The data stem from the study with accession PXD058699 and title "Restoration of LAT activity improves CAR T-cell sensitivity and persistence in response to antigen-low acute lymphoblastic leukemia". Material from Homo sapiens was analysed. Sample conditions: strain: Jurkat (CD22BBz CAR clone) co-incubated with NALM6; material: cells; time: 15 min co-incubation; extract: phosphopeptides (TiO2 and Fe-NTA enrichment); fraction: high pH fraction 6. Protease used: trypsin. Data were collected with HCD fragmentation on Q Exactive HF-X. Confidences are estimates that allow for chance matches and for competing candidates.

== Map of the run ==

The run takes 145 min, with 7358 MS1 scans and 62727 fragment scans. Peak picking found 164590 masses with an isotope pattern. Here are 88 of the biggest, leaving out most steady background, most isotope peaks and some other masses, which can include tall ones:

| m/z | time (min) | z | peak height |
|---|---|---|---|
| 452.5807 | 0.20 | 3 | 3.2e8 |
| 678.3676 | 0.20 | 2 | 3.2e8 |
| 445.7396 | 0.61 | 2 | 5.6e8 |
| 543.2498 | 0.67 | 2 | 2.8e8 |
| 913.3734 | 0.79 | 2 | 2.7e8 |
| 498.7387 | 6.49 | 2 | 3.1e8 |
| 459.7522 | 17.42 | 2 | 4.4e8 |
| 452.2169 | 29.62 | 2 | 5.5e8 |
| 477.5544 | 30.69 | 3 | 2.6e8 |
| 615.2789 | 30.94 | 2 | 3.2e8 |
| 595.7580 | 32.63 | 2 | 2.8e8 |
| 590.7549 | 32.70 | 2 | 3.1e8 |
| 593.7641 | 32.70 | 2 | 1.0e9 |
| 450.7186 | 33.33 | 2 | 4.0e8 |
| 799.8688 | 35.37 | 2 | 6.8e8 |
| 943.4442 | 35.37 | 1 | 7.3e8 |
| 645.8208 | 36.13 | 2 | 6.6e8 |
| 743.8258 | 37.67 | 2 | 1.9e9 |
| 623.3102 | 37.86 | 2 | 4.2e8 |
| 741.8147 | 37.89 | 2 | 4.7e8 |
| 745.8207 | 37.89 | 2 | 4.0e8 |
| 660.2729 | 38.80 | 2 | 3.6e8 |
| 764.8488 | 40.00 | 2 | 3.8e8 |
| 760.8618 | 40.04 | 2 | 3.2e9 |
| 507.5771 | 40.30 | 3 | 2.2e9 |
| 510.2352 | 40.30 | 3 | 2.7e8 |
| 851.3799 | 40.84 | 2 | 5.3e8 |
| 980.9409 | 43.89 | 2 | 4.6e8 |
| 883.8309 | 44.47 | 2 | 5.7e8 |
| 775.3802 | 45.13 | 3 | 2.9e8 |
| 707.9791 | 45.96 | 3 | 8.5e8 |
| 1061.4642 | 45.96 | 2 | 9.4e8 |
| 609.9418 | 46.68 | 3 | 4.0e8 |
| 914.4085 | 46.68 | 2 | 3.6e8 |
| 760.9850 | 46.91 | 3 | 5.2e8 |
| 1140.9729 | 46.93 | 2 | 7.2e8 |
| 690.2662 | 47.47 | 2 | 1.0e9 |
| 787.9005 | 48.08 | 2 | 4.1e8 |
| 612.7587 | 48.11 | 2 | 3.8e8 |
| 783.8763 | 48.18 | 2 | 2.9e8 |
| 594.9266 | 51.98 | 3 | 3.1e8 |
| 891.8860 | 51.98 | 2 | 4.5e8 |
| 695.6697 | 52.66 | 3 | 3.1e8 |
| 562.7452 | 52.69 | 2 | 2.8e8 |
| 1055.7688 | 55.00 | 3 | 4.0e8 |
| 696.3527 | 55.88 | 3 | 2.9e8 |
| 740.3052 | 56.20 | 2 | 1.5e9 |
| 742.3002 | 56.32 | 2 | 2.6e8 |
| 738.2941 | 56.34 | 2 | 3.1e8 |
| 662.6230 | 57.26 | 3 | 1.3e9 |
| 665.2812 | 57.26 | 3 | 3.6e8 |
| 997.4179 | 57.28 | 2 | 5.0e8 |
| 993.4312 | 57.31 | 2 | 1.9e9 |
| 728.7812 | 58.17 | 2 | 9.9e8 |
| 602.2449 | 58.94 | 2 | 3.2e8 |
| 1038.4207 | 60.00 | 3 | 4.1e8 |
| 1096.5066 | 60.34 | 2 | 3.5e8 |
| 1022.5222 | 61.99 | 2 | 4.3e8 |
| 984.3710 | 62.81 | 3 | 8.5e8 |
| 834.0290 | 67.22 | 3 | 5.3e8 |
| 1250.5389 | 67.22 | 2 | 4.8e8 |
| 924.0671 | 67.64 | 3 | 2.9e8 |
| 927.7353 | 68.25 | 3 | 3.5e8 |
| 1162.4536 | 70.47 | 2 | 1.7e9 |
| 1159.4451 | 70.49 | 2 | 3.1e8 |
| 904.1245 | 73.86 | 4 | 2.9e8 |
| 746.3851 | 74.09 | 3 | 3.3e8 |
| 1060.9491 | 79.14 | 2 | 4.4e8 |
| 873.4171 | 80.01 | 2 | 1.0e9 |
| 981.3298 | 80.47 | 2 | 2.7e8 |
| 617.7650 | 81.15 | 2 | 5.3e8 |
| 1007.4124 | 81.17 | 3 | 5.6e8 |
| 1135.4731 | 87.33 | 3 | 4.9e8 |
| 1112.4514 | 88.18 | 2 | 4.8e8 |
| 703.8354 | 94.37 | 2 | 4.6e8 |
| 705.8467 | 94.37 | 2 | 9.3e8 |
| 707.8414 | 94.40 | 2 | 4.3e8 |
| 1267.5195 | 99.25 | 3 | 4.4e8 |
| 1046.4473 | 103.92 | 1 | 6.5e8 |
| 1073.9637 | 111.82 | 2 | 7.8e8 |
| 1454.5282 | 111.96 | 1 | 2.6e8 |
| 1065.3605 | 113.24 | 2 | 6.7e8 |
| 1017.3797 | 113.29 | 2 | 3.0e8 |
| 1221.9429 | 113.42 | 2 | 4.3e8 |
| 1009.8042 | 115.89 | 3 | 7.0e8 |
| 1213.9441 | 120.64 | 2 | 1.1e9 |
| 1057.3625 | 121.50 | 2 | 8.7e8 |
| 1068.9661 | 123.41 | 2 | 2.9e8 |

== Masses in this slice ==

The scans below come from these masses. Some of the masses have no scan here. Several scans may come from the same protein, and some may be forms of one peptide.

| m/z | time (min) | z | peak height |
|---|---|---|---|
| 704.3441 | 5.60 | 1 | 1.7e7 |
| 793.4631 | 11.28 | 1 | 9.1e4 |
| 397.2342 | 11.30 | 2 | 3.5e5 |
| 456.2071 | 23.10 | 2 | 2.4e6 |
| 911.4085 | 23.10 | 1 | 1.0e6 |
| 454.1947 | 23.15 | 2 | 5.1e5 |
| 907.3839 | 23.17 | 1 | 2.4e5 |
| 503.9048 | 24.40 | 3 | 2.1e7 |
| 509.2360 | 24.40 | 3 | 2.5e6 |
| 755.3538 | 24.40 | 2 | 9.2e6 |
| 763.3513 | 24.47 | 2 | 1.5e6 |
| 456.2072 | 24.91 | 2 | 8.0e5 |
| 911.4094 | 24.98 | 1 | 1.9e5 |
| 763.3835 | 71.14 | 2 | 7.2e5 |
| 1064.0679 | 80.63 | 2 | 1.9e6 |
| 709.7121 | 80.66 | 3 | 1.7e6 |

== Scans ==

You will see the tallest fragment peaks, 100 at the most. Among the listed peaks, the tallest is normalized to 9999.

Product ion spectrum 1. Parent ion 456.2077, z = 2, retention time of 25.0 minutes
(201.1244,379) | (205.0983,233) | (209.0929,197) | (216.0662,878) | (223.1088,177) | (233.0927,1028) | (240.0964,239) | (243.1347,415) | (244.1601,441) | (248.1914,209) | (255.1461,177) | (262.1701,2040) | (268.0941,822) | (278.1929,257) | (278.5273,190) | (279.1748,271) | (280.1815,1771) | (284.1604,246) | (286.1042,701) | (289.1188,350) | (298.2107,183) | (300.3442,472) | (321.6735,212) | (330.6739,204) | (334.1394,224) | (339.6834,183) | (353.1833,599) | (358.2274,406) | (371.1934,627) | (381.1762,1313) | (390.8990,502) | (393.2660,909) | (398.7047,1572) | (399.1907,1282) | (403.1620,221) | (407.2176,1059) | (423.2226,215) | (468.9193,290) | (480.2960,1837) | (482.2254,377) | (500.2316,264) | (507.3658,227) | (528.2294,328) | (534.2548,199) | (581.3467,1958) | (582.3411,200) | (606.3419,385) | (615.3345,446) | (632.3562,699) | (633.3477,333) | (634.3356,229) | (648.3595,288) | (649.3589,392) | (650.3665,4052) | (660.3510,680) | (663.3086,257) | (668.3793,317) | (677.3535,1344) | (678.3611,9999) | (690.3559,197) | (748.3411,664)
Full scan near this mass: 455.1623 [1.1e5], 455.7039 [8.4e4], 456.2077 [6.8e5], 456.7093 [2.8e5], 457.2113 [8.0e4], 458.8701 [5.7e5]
Call: YS[+79.9663]TSLEK[+4.0251], almost certain, 99%
From: Spliceosome associated factor 3, U4/U6 recycling protein (SART3, Q15020)
Peak identities: b_2-H3PO4 at 233.0927, y_2-H2O at 262.1701, y_2 at 280.1815, b_3-H3PO4 at 334.1394, y_3 at 393.2660, precursor-H3PO4^2+ at 407.2176, y_4 at 480.2960, b_5-H3PO4 at 534.2548, y_5 at 581.3467, y_6-H3PO4 at 650.3665, y_6 at 748.3411

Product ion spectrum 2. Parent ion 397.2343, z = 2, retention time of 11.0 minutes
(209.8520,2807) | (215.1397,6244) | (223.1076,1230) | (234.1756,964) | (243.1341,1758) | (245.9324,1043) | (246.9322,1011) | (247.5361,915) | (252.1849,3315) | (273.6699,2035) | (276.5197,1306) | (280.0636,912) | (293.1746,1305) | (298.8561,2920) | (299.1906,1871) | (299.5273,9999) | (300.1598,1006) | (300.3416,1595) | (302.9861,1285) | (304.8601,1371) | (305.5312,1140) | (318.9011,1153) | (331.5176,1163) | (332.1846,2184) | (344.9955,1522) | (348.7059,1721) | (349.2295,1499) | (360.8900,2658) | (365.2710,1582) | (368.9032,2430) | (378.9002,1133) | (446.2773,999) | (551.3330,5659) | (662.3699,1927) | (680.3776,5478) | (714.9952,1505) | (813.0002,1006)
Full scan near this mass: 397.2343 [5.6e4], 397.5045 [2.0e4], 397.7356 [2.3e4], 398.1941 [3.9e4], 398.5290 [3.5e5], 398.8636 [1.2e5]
Call: LEGELTK[+4.0251], almost certain, 99%
From: Spliceosome associated factor 3, U4/U6 recycling protein (SART3, Q15020)
Peak identities: a_2 at 215.1397, y_2-H2O at 234.1756, b_2 at 243.1341, y_2 at 252.1849, b_3 at 300.1598, y_6-NH3^2+ at 332.1846, y_3 at 365.2710, y_5 at 551.3330, y_6-H2O at 662.3699, y_6 at 680.3776

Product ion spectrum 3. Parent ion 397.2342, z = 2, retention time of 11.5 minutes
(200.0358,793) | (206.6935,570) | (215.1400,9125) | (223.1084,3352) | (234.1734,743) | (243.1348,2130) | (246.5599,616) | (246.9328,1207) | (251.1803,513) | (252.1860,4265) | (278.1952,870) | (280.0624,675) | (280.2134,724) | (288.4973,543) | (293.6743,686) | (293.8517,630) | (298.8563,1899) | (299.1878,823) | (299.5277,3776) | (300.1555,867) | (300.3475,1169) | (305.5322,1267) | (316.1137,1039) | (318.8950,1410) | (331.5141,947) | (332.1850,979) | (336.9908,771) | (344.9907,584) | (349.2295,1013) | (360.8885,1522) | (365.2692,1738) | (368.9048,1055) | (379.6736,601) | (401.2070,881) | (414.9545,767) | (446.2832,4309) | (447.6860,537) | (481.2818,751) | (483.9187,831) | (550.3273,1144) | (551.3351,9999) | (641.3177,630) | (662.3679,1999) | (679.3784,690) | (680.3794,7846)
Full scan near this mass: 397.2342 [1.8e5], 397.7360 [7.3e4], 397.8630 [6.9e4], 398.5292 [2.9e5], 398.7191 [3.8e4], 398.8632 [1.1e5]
The same precursor as scan 2 and at about the same time. Shared peaks include scan 2's b_2, b_3, y_2, y_3, y_5 and y_6.
Call: LEGELTK[+4.0251], almost certain, 98%
From: Spliceosome associated factor 3, U4/U6 recycling protein (SART3, Q15020)
Peak identities: a_2 at 215.1400, y_2-H2O at 234.1734, b_2 at 243.1348, y_2 at 252.1860, b_3 at 300.1555, internal-EGE at 316.1137, y_3 at 365.2692, internal-GELT at 401.2070, y_5 at 551.3351, y_6-H2O at 662.3679, y_6 at 680.3794

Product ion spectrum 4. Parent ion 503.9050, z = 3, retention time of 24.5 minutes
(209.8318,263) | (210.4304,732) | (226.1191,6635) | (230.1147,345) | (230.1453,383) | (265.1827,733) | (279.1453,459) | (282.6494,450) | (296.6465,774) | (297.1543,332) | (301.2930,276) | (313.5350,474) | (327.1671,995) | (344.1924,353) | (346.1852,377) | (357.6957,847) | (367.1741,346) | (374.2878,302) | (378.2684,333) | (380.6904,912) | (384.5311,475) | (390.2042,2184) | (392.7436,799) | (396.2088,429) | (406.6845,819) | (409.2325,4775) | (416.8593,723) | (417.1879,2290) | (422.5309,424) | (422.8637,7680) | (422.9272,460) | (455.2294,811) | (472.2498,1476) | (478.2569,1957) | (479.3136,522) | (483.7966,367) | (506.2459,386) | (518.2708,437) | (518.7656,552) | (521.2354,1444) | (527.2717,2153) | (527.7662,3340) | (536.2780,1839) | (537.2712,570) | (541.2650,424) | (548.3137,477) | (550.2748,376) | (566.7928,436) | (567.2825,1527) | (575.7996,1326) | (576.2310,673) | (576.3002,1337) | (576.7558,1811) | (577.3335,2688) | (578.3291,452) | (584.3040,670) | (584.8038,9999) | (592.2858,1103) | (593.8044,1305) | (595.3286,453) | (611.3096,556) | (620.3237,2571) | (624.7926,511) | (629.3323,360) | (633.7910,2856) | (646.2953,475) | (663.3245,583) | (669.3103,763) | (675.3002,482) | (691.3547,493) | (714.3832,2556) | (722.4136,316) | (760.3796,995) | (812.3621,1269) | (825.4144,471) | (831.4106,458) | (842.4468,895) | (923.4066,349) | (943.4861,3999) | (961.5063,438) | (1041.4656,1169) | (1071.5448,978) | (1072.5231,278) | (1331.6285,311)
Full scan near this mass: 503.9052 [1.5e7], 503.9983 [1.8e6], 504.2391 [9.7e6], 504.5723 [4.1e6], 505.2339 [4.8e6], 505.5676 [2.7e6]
Call: ATAPQTQHVS[+79.9663]PMR[+6.0201], almost certain, 99%
From: Elongation factor 1-delta (EEF1D, P29692)
Peak identities: b_3-H2O at 226.1191, internal-QT at 230.1147, internal-APQ at 297.1543, internal-PQT at 327.1671, y_6-H3PO4^2+ at 357.6957, internal-TQH at 367.1741, y_6^2+ at 406.6845, y_3 at 409.2325, y_10^3+ at 422.8637, y_8-H3PO4^2+ at 472.2498, y_4-H3PO4 at 478.2569, y_8^2+ at 521.2354, y_9-H3PO4^2+ at 536.2780, y_4 at 576.2310, y_9-NH3^2+ at 576.7558, y_10-H3PO4^2+ at 584.8038, internal-PQTQH at 592.2858, y_11-H3PO4^2+ at 620.3237, y_10-H2O^2+ at 624.7926, y_10^2+ at 633.7910, y_11^2+ at 669.3103, y_5 at 675.3002, internal-PQTQHV at 691.3547, y_6-H3PO4 at 714.3832, y_6 at 812.3621, y_7-H3PO4 at 842.4468, y_8-H3PO4 at 943.4861, y_8 at 1041.4656, y_9-H3PO4 at 1071.5448

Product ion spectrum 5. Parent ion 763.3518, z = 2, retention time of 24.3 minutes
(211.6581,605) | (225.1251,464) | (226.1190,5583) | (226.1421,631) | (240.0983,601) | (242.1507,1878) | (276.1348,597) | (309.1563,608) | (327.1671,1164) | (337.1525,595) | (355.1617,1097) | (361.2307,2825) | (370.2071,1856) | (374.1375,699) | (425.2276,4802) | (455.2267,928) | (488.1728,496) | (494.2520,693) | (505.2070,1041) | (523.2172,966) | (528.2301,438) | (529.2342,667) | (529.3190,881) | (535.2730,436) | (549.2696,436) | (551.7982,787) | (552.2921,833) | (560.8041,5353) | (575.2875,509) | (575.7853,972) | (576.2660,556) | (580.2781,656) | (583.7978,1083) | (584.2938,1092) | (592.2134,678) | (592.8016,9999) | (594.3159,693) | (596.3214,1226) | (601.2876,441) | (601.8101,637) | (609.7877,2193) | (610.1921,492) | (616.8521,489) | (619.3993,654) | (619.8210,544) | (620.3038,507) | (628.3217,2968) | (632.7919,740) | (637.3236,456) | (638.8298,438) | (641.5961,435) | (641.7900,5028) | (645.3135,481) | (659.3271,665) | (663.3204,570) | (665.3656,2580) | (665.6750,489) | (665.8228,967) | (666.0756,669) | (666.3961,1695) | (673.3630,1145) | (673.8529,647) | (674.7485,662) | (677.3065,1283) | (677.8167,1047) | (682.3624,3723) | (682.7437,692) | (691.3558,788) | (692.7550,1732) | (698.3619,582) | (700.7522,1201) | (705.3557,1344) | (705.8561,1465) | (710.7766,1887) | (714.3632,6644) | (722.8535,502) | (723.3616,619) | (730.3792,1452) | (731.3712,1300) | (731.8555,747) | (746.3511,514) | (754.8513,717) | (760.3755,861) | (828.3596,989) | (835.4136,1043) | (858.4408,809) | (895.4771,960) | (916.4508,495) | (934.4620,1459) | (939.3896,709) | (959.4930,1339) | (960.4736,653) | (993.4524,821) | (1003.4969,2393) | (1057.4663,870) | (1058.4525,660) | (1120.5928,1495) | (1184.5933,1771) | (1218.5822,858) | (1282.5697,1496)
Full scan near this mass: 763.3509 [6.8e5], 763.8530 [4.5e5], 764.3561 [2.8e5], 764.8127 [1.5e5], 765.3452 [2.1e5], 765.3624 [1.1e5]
Compared with scan 4, the neutral mass is about 16.00 Da heavier. Shifted by that mass, divided by the ion's charge: scan 4's y_3 to 425.2276, y_6 to 828.3596, y_8 to 1057.4663, y_8^2+ to 529.2342, y_10^2+ to 641.7900.
Call: ATAPQTQHVS[+79.9663]PM[+15.9949]R[+6.0201], almost certain, 99%
From: Elongation factor 1-delta (EEF1D, P29692)
Peak identities: b_3-H2O at 226.1190, internal-PQT-H2O at 309.1563, internal-PQT at 327.1671, y_3-CH4SO at 361.2307, y_3 at 425.2276, internal-PQTQ at 455.2267, y_4-H3PO4 at 494.2520, y_4-CH4SO at 528.2301, y_8^2+ at 529.2342, y_10-H3PO4^2+ at 592.8016, y_10-CH4SO^2+ at 609.7877, y_11-H3PO4^2+ at 628.3217, y_10-H2O^2+ at 632.7919, y_10^2+ at 641.7900, y_11-CH4SO^2+ at 645.3135, y_11^2+ at 677.3065, internal-PQTQHV at 691.3558, precursor-H3PO4^2+ at 714.3632, y_6-H3PO4 at 730.3792, precursor-NH3^2+ at 754.8513, y_6 at 828.3596, b_8 at 835.4136, y_7-H3PO4 at 858.4408, b_9-H2O at 916.4508, b_9 at 934.4620, y_7-NH3 at 939.3896, y_8-H3PO4 at 959.4930, b_10-H3PO4 at 1003.4969, y_8 at 1057.4663, y_10-H3PO4 at 1184.5933, y_10-CH4SO at 1218.5822, y_10 at 1282.5697

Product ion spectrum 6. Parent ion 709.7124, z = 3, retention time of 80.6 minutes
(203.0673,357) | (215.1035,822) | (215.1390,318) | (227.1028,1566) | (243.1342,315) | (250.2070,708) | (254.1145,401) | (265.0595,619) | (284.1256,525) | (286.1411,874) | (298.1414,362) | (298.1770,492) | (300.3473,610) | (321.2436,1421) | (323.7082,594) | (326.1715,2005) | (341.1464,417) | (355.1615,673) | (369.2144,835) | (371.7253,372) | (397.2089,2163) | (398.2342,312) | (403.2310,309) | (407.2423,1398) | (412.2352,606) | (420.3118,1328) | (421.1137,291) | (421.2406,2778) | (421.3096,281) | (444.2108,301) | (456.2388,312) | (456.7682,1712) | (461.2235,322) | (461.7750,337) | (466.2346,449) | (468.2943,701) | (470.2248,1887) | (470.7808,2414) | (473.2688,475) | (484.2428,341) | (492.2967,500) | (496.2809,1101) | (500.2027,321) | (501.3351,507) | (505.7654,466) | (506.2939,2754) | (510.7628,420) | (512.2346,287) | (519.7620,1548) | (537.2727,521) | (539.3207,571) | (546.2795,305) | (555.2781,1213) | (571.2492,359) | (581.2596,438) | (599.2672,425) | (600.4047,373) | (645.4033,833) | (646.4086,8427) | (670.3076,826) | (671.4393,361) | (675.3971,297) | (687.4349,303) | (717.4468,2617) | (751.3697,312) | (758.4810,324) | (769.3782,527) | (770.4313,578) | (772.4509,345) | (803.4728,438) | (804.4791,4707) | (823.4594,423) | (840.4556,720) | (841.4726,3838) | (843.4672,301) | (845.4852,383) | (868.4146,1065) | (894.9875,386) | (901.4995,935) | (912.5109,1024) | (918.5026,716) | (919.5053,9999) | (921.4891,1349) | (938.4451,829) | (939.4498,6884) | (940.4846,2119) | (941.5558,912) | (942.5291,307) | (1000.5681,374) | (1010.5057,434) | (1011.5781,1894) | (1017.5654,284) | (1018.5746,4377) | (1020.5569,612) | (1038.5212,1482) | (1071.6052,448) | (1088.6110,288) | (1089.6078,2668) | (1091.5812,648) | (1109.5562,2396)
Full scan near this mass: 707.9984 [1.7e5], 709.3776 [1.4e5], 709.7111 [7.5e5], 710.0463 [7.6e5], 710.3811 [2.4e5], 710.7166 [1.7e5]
Call: S[+79.9663]PSSK[+4.0251]PSLAVAVDSAPEVAVK[+4.0251], highly likely, 90%; alternatively SPS[+79.9663]SK[+4.0251]PSLAVAVDSAPEVAVK[+4.0251], less likely, 5%
Positional isomers that this scan does not fully resolve.
From: Pre-mRNA-processing factor 17 (CDC40, O60508)
Peak identities for the leading candidate: internal-DS at 203.0673, internal-VD at 215.1035, internal-PE at 227.1028, y_2 at 250.2070, b_3-H3PO4 at 254.1145, b_2 at 265.0595, internal-AVD at 286.1411, internal-APE at 298.1414, internal-PSL at 298.1770, y_3 at 321.2436, y_6^2+ at 323.7082, internal-PEV at 326.1715, b_4-H3PO4 at 341.1464, internal-PSLA at 369.2144, internal-APEV at 397.2089, y_4 at 420.3118, b_4-H2O at 421.1137, b_9-H3PO4^2+ at 421.2406, b_9-H2O^2+ at 461.2235, b_9^2+ at 470.2248, b_5-H3PO4 at 473.2688, internal-PEVAV at 496.2809, b_11-H3PO4^2+ at 506.2939, b_10-H2O^2+ at 510.7628, b_10^2+ at 519.7620, internal-PSLAVA at 539.3207, b_11-H2O^2+ at 546.2795, b_11^2+ at 555.2781, b_5 at 571.2492, y_6 at 646.4086, y_7 at 717.4468, b_8-H3PO4 at 770.4313, y_8 at 804.4791, b_9-H3PO4 at 841.4726, b_8 at 868.4146, y_9-H2O at 901.4995, y_9 at 919.5053, b_9 at 939.4498, y_10-H2O at 1000.5681, b_11-H3PO4 at 1011.5781, y_10 at 1018.5746, b_10 at 1038.5212, y_11-H2O at 1071.6052, y_11 at 1089.6078, b_11 at 1109.5562

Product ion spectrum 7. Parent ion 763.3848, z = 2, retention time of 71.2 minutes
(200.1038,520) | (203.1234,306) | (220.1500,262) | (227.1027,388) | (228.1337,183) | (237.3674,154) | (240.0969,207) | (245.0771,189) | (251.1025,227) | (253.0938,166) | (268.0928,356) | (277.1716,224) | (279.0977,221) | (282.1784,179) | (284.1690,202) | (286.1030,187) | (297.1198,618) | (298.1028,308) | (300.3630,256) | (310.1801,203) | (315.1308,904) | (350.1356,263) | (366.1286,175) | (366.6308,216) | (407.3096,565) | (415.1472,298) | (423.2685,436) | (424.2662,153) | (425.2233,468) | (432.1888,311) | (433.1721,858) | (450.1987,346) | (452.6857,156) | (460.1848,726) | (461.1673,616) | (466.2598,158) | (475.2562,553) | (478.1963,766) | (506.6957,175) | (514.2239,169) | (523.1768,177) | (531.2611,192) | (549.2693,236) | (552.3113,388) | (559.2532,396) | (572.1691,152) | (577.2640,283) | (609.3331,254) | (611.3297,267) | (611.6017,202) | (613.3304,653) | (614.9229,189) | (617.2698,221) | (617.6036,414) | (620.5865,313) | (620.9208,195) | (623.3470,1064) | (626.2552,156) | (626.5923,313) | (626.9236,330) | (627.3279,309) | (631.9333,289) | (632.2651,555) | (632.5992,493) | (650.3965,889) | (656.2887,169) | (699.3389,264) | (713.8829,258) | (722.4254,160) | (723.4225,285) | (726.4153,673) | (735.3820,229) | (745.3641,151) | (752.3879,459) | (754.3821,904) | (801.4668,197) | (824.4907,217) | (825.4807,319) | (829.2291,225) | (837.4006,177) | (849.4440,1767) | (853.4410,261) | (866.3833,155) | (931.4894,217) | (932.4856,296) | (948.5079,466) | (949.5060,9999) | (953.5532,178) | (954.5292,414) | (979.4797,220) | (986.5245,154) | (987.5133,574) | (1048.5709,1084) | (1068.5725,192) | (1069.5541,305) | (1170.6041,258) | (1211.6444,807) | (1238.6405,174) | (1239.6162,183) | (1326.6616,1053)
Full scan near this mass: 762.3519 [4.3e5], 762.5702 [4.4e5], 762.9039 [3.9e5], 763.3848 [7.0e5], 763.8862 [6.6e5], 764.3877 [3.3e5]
Call: QADYVPSDQDLLR[+6.0201], almost certain, 99%
From: Guanine nucleotide-binding protein G(s) subunit alpha isoforms short (GNAS, P63092)
Peak identities: b_2 at 200.1038, internal-DY-CO at 251.1025, internal-DY at 279.0977, b_3-H2O at 297.1198, b_3-NH3 at 298.1028, b_3 at 315.1308, internal-ADY at 350.1356, y_3 at 407.3096, a_4 at 450.1987, b_4-H2O at 460.1848, b_4-NH3 at 461.1673, y_8-H2O^2+ at 466.2598, y_8^2+ at 475.2562, b_4 at 478.1963, a_5 at 549.2693, b_5-H2O at 559.2532, b_5 at 577.2640, y_5 at 650.3965, internal-PSDQDL at 656.2887, precursor-H2O^2+ at 754.3821, y_8-H2O at 931.4894, y_8-NH3 at 932.4856, y_8 at 949.5060, y_9 at 1048.5709, y_10 at 1211.6444, y_11 at 1326.6616

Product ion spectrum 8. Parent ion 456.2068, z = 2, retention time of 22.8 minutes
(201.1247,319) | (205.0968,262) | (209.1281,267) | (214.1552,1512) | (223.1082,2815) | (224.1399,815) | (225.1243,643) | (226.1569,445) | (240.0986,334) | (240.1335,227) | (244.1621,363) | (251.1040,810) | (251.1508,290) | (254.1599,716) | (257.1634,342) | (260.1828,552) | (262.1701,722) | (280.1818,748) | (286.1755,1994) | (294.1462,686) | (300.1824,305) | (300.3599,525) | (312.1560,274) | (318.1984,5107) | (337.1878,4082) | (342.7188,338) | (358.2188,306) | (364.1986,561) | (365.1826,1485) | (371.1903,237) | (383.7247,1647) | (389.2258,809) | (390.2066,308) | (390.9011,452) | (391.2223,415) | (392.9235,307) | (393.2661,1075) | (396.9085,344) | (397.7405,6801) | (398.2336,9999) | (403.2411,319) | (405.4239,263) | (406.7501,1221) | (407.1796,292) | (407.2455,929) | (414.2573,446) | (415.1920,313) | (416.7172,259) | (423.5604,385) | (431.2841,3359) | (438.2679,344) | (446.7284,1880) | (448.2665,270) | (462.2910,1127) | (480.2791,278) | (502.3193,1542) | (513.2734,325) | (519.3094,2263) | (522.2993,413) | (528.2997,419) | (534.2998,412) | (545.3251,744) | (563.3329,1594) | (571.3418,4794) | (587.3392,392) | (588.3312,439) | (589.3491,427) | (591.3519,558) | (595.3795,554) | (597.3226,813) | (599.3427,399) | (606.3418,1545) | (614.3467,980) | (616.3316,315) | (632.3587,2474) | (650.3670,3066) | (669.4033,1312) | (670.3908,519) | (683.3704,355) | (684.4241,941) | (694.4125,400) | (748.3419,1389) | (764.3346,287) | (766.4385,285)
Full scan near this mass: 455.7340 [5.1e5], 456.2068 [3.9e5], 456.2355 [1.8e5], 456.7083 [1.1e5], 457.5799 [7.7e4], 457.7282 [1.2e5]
Call: YSTS[+79.9663]LEK[+4.0251], about even, 40%; alternatively YST[+79.9663]SLEK[+4.0251], less likely, 15%
Positional isomers that this scan does not fully resolve.
From: Spliceosome associated factor 3, U4/U6 recycling protein (SART3, Q15020), if the peptide is right
Peak identities for the leading candidate: a_2 at 223.1082, b_2 at 251.1040, y_2-H2O at 262.1701, y_2 at 280.1818, y_3 at 393.2661, y_4-H3PO4 at 462.2910, y_5-H3PO4 at 563.3329, y_6-H3PO4 at 650.3670, y_6 at 748.3419

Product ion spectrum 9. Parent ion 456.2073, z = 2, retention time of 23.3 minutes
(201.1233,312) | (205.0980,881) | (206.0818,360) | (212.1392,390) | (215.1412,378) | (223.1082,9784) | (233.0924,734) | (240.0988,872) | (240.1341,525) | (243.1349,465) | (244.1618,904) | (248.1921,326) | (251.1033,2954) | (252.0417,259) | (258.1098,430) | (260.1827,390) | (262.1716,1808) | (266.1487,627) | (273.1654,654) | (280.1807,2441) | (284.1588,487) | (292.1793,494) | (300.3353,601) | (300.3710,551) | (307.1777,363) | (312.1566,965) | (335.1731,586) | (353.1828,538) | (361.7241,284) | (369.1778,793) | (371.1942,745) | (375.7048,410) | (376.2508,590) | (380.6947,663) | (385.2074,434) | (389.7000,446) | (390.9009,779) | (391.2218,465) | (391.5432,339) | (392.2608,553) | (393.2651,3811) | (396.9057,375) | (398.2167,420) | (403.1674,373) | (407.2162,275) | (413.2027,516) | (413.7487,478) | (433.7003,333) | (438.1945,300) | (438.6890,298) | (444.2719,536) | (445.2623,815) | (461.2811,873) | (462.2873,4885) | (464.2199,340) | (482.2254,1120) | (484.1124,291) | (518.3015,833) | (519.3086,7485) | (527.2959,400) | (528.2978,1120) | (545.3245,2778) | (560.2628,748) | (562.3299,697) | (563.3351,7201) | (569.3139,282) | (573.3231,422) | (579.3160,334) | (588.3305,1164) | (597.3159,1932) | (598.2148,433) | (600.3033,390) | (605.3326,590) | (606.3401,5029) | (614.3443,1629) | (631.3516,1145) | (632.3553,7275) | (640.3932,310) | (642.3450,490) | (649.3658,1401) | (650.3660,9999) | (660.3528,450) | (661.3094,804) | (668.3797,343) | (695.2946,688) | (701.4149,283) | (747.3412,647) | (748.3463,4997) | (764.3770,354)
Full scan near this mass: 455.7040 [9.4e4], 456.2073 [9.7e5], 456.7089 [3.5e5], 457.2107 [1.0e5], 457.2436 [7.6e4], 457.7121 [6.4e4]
Same precursor as scan 1, but 2 min earlier. A modification may sit on another residue here, which would move the fragments between the two sites. Recurring here: scan 1's y_2, y_3 and y_6.
Call: YSTS[+79.9663]LEK[+4.0251], almost certain, 99%
From: Spliceosome associated factor 3, U4/U6 recycling protein (SART3, Q15020)
Peak identities: internal-LE-CO at 215.1412, a_2 at 223.1082, b_2-H2O at 233.0924, internal-LE at 243.1349, b_2 at 251.1033, y_2-H2O at 262.1716, y_2 at 280.1807, y_3 at 393.2651, precursor-H3PO4^2+ at 407.2162, y_4-H3PO4 at 462.2873, y_4 at 560.2628, y_5-H3PO4 at 563.3351, y_6-H3PO4 at 650.3660, y_5 at 661.3094, y_6 at 748.3463

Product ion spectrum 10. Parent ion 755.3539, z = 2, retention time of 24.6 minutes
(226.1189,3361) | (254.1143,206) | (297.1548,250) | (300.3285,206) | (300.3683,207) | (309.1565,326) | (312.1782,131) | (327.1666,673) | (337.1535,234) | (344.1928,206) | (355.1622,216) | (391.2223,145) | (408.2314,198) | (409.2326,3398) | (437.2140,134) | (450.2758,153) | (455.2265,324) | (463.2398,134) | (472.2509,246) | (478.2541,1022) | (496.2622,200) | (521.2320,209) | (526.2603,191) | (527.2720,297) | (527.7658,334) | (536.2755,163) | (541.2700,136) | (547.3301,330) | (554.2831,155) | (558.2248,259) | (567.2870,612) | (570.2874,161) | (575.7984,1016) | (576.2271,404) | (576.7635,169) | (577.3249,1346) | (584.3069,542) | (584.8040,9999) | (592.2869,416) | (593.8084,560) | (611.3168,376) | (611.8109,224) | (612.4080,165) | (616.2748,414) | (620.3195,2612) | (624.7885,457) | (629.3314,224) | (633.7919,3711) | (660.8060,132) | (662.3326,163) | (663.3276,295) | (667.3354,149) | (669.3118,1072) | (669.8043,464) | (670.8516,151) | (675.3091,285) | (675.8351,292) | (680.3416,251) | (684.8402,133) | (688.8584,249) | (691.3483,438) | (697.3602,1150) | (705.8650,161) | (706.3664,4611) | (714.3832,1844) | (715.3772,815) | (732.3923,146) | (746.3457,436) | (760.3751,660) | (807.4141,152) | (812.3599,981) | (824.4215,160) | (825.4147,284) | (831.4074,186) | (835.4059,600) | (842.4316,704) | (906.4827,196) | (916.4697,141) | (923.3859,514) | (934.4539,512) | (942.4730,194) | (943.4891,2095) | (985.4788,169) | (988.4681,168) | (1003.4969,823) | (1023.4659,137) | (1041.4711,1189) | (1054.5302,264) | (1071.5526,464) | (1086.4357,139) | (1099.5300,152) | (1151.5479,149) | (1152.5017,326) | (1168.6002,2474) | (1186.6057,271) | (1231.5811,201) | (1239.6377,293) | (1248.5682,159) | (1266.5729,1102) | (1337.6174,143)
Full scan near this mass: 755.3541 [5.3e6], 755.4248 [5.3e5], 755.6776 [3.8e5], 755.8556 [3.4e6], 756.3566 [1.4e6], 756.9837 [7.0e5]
Same neutral mass as scan 4, in a different charge state and at about the same time. Recurring here: scan 4's y_3, y_4, y_5, y_6, y_8, y_8^2+, y_10^2+ and y_11^2+.
Call: ATAPQTQHVS[+79.9663]PMR[+6.0201], almost certain, 99%
From: Elongation factor 1-delta (EEF1D, P29692)
Peak identities: b_3-H2O at 226.1189, internal-APQ at 297.1548, internal-PQT-H2O at 309.1565, y_2 at 312.1782, internal-PQT at 327.1666, y_3-H2O at 391.2223, y_3 at 409.2326, internal-PQTQ at 455.2265, y_8-H3PO4^2+ at 472.2509, y_4-H3PO4 at 478.2541, y_8^2+ at 521.2320, y_9-H3PO4^2+ at 536.2755, y_4-H2O at 558.2248, b_6 at 570.2874, y_4 at 576.2271, y_5-H3PO4 at 577.3249, y_10-H3PO4^2+ at 584.8040, internal-PQTQH at 592.2869, y_11-H3PO4^2+ at 620.3195, y_10-H2O^2+ at 624.7885, y_10^2+ at 633.7919, y_11-NH3^2+ at 660.8060, y_11^2+ at 669.3118, y_12-H3PO4^2+ at 670.8516, y_5 at 675.3091, b_7-H2O at 680.3416, internal-PQTQHV at 691.3483, precursor-H3PO4^2+ at 706.3664, y_6-H3PO4 at 714.3832, precursor-H2O^2+ at 746.3457, a_8 at 807.4141, y_6 at 812.3599, b_8 at 835.4059, y_7-H3PO4 at 842.4316, b_9-H2O at 916.4697, y_7-NH3 at 923.3859, y_8-H3PO4 at 943.4891, b_10-H3PO4 at 1003.4969, y_8-H2O at 1023.4659, y_8 at 1041.4711, y_9-H3PO4 at 1071.5526, y_9-NH3 at 1152.5017, y_10-H3PO4 at 1168.6002, b_12-H3PO4 at 1231.5811, y_11-H3PO4 at 1239.6377, y_10-H2O at 1248.5682, y_10 at 1266.5729, y_11 at 1337.6174

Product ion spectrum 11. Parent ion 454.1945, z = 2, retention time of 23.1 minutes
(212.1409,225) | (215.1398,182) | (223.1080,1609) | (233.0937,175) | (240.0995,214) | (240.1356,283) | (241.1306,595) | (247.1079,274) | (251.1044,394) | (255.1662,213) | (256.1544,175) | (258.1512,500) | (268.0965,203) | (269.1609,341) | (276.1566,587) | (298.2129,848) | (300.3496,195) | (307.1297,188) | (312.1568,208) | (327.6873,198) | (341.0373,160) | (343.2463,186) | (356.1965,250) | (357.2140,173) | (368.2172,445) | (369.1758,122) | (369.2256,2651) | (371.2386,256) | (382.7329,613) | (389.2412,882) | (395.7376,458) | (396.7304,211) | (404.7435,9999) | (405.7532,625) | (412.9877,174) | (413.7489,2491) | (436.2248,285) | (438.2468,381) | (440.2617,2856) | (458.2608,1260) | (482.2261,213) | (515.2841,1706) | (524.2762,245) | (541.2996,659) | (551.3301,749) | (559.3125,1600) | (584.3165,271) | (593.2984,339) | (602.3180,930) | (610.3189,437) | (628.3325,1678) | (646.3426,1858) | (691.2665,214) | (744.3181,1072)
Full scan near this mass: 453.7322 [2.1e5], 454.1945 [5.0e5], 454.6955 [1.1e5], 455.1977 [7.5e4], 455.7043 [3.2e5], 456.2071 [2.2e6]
Relative to scan 9, the neutral mass is about 4.03 Da lighter. Shared peaks include that scan's b_2. Shifted by that mass: scan 9's y_2 to 276.1566, y_3 to 389.2412, y_6 to 744.3181.
Call: YSTS[+79.9663]LEK, highly likely, 90%; alternatively YST[+79.9663]SLEK, less likely, 5%
Positional isomers that this scan does not fully resolve.
From: Spliceosome associated factor 3, U4/U6 recycling protein (SART3, Q15020)
Peak identities for the leading candidate: a_2 at 223.1080, b_2-H2O at 233.0937, b_2 at 251.1044, y_2 at 276.1566, y_3 at 389.2412, y_4-H3PO4 at 458.2608, y_5-H3PO4 at 559.3125, y_6-H3PO4 at 646.3426, y_6 at 744.3181

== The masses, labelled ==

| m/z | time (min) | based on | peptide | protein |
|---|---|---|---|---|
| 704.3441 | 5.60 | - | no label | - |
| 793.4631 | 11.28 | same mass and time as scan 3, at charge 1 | LEGELTK[+4.0251] | SART3 |
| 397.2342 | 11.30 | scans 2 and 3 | LEGELTK[+4.0251] | SART3 |
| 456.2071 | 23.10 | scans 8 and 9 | YSTS[+79.9663]LEK[+4.0251] | SART3 |
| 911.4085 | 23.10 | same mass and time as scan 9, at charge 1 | YSTS[+79.9663]LEK[+4.0251] | SART3 |
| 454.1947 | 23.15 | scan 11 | YSTS[+79.9663]LEK (site uncertain) | SART3 |
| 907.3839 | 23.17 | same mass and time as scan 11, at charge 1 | YSTS[+79.9663]LEK (site uncertain) | SART3 |
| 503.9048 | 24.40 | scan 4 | ATAPQTQHVS[+79.9663]PMR[+6.0201] | EEF1D |
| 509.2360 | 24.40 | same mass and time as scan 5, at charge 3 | ATAPQTQHVS[+79.9663]PM[+15.9949]R[+6.0201] | EEF1D |
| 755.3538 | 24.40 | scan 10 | ATAPQTQHVS[+79.9663]PMR[+6.0201] | EEF1D |
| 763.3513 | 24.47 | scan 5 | ATAPQTQHVS[+79.9663]PM[+15.9949]R[+6.0201] | EEF1D |
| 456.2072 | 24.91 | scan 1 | YS[+79.9663]TSLEK[+4.0251] | SART3 |
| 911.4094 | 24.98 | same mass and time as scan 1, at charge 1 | YS[+79.9663]TSLEK[+4.0251] | SART3 |
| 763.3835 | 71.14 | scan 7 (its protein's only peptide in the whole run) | QADYVPSDQDLLR[+6.0201] | GNAS (rests on one peptide) |
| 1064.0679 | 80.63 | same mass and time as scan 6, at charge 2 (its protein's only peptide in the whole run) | S[+79.9663]PSSK[+4.0251]PSLAVAVDSAPEVAVK[+4.0251] (site uncertain) | CDC40 (rests on one peptide) |
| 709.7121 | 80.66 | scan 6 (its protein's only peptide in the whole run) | S[+79.9663]PSSK[+4.0251]PSLAVAVDSAPEVAVK[+4.0251] (site uncertain) | CDC40 (rests on one peptide) |

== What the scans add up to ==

- Scans 1, 2, 3, 9 and 11: 2 peptides of Spliceosome associated factor 3, U4/U6 recycling protein (SART3, Q15020). These scans cover residues 124-130 and 794-800 of its 963 residues. Scan 8 may belong here too.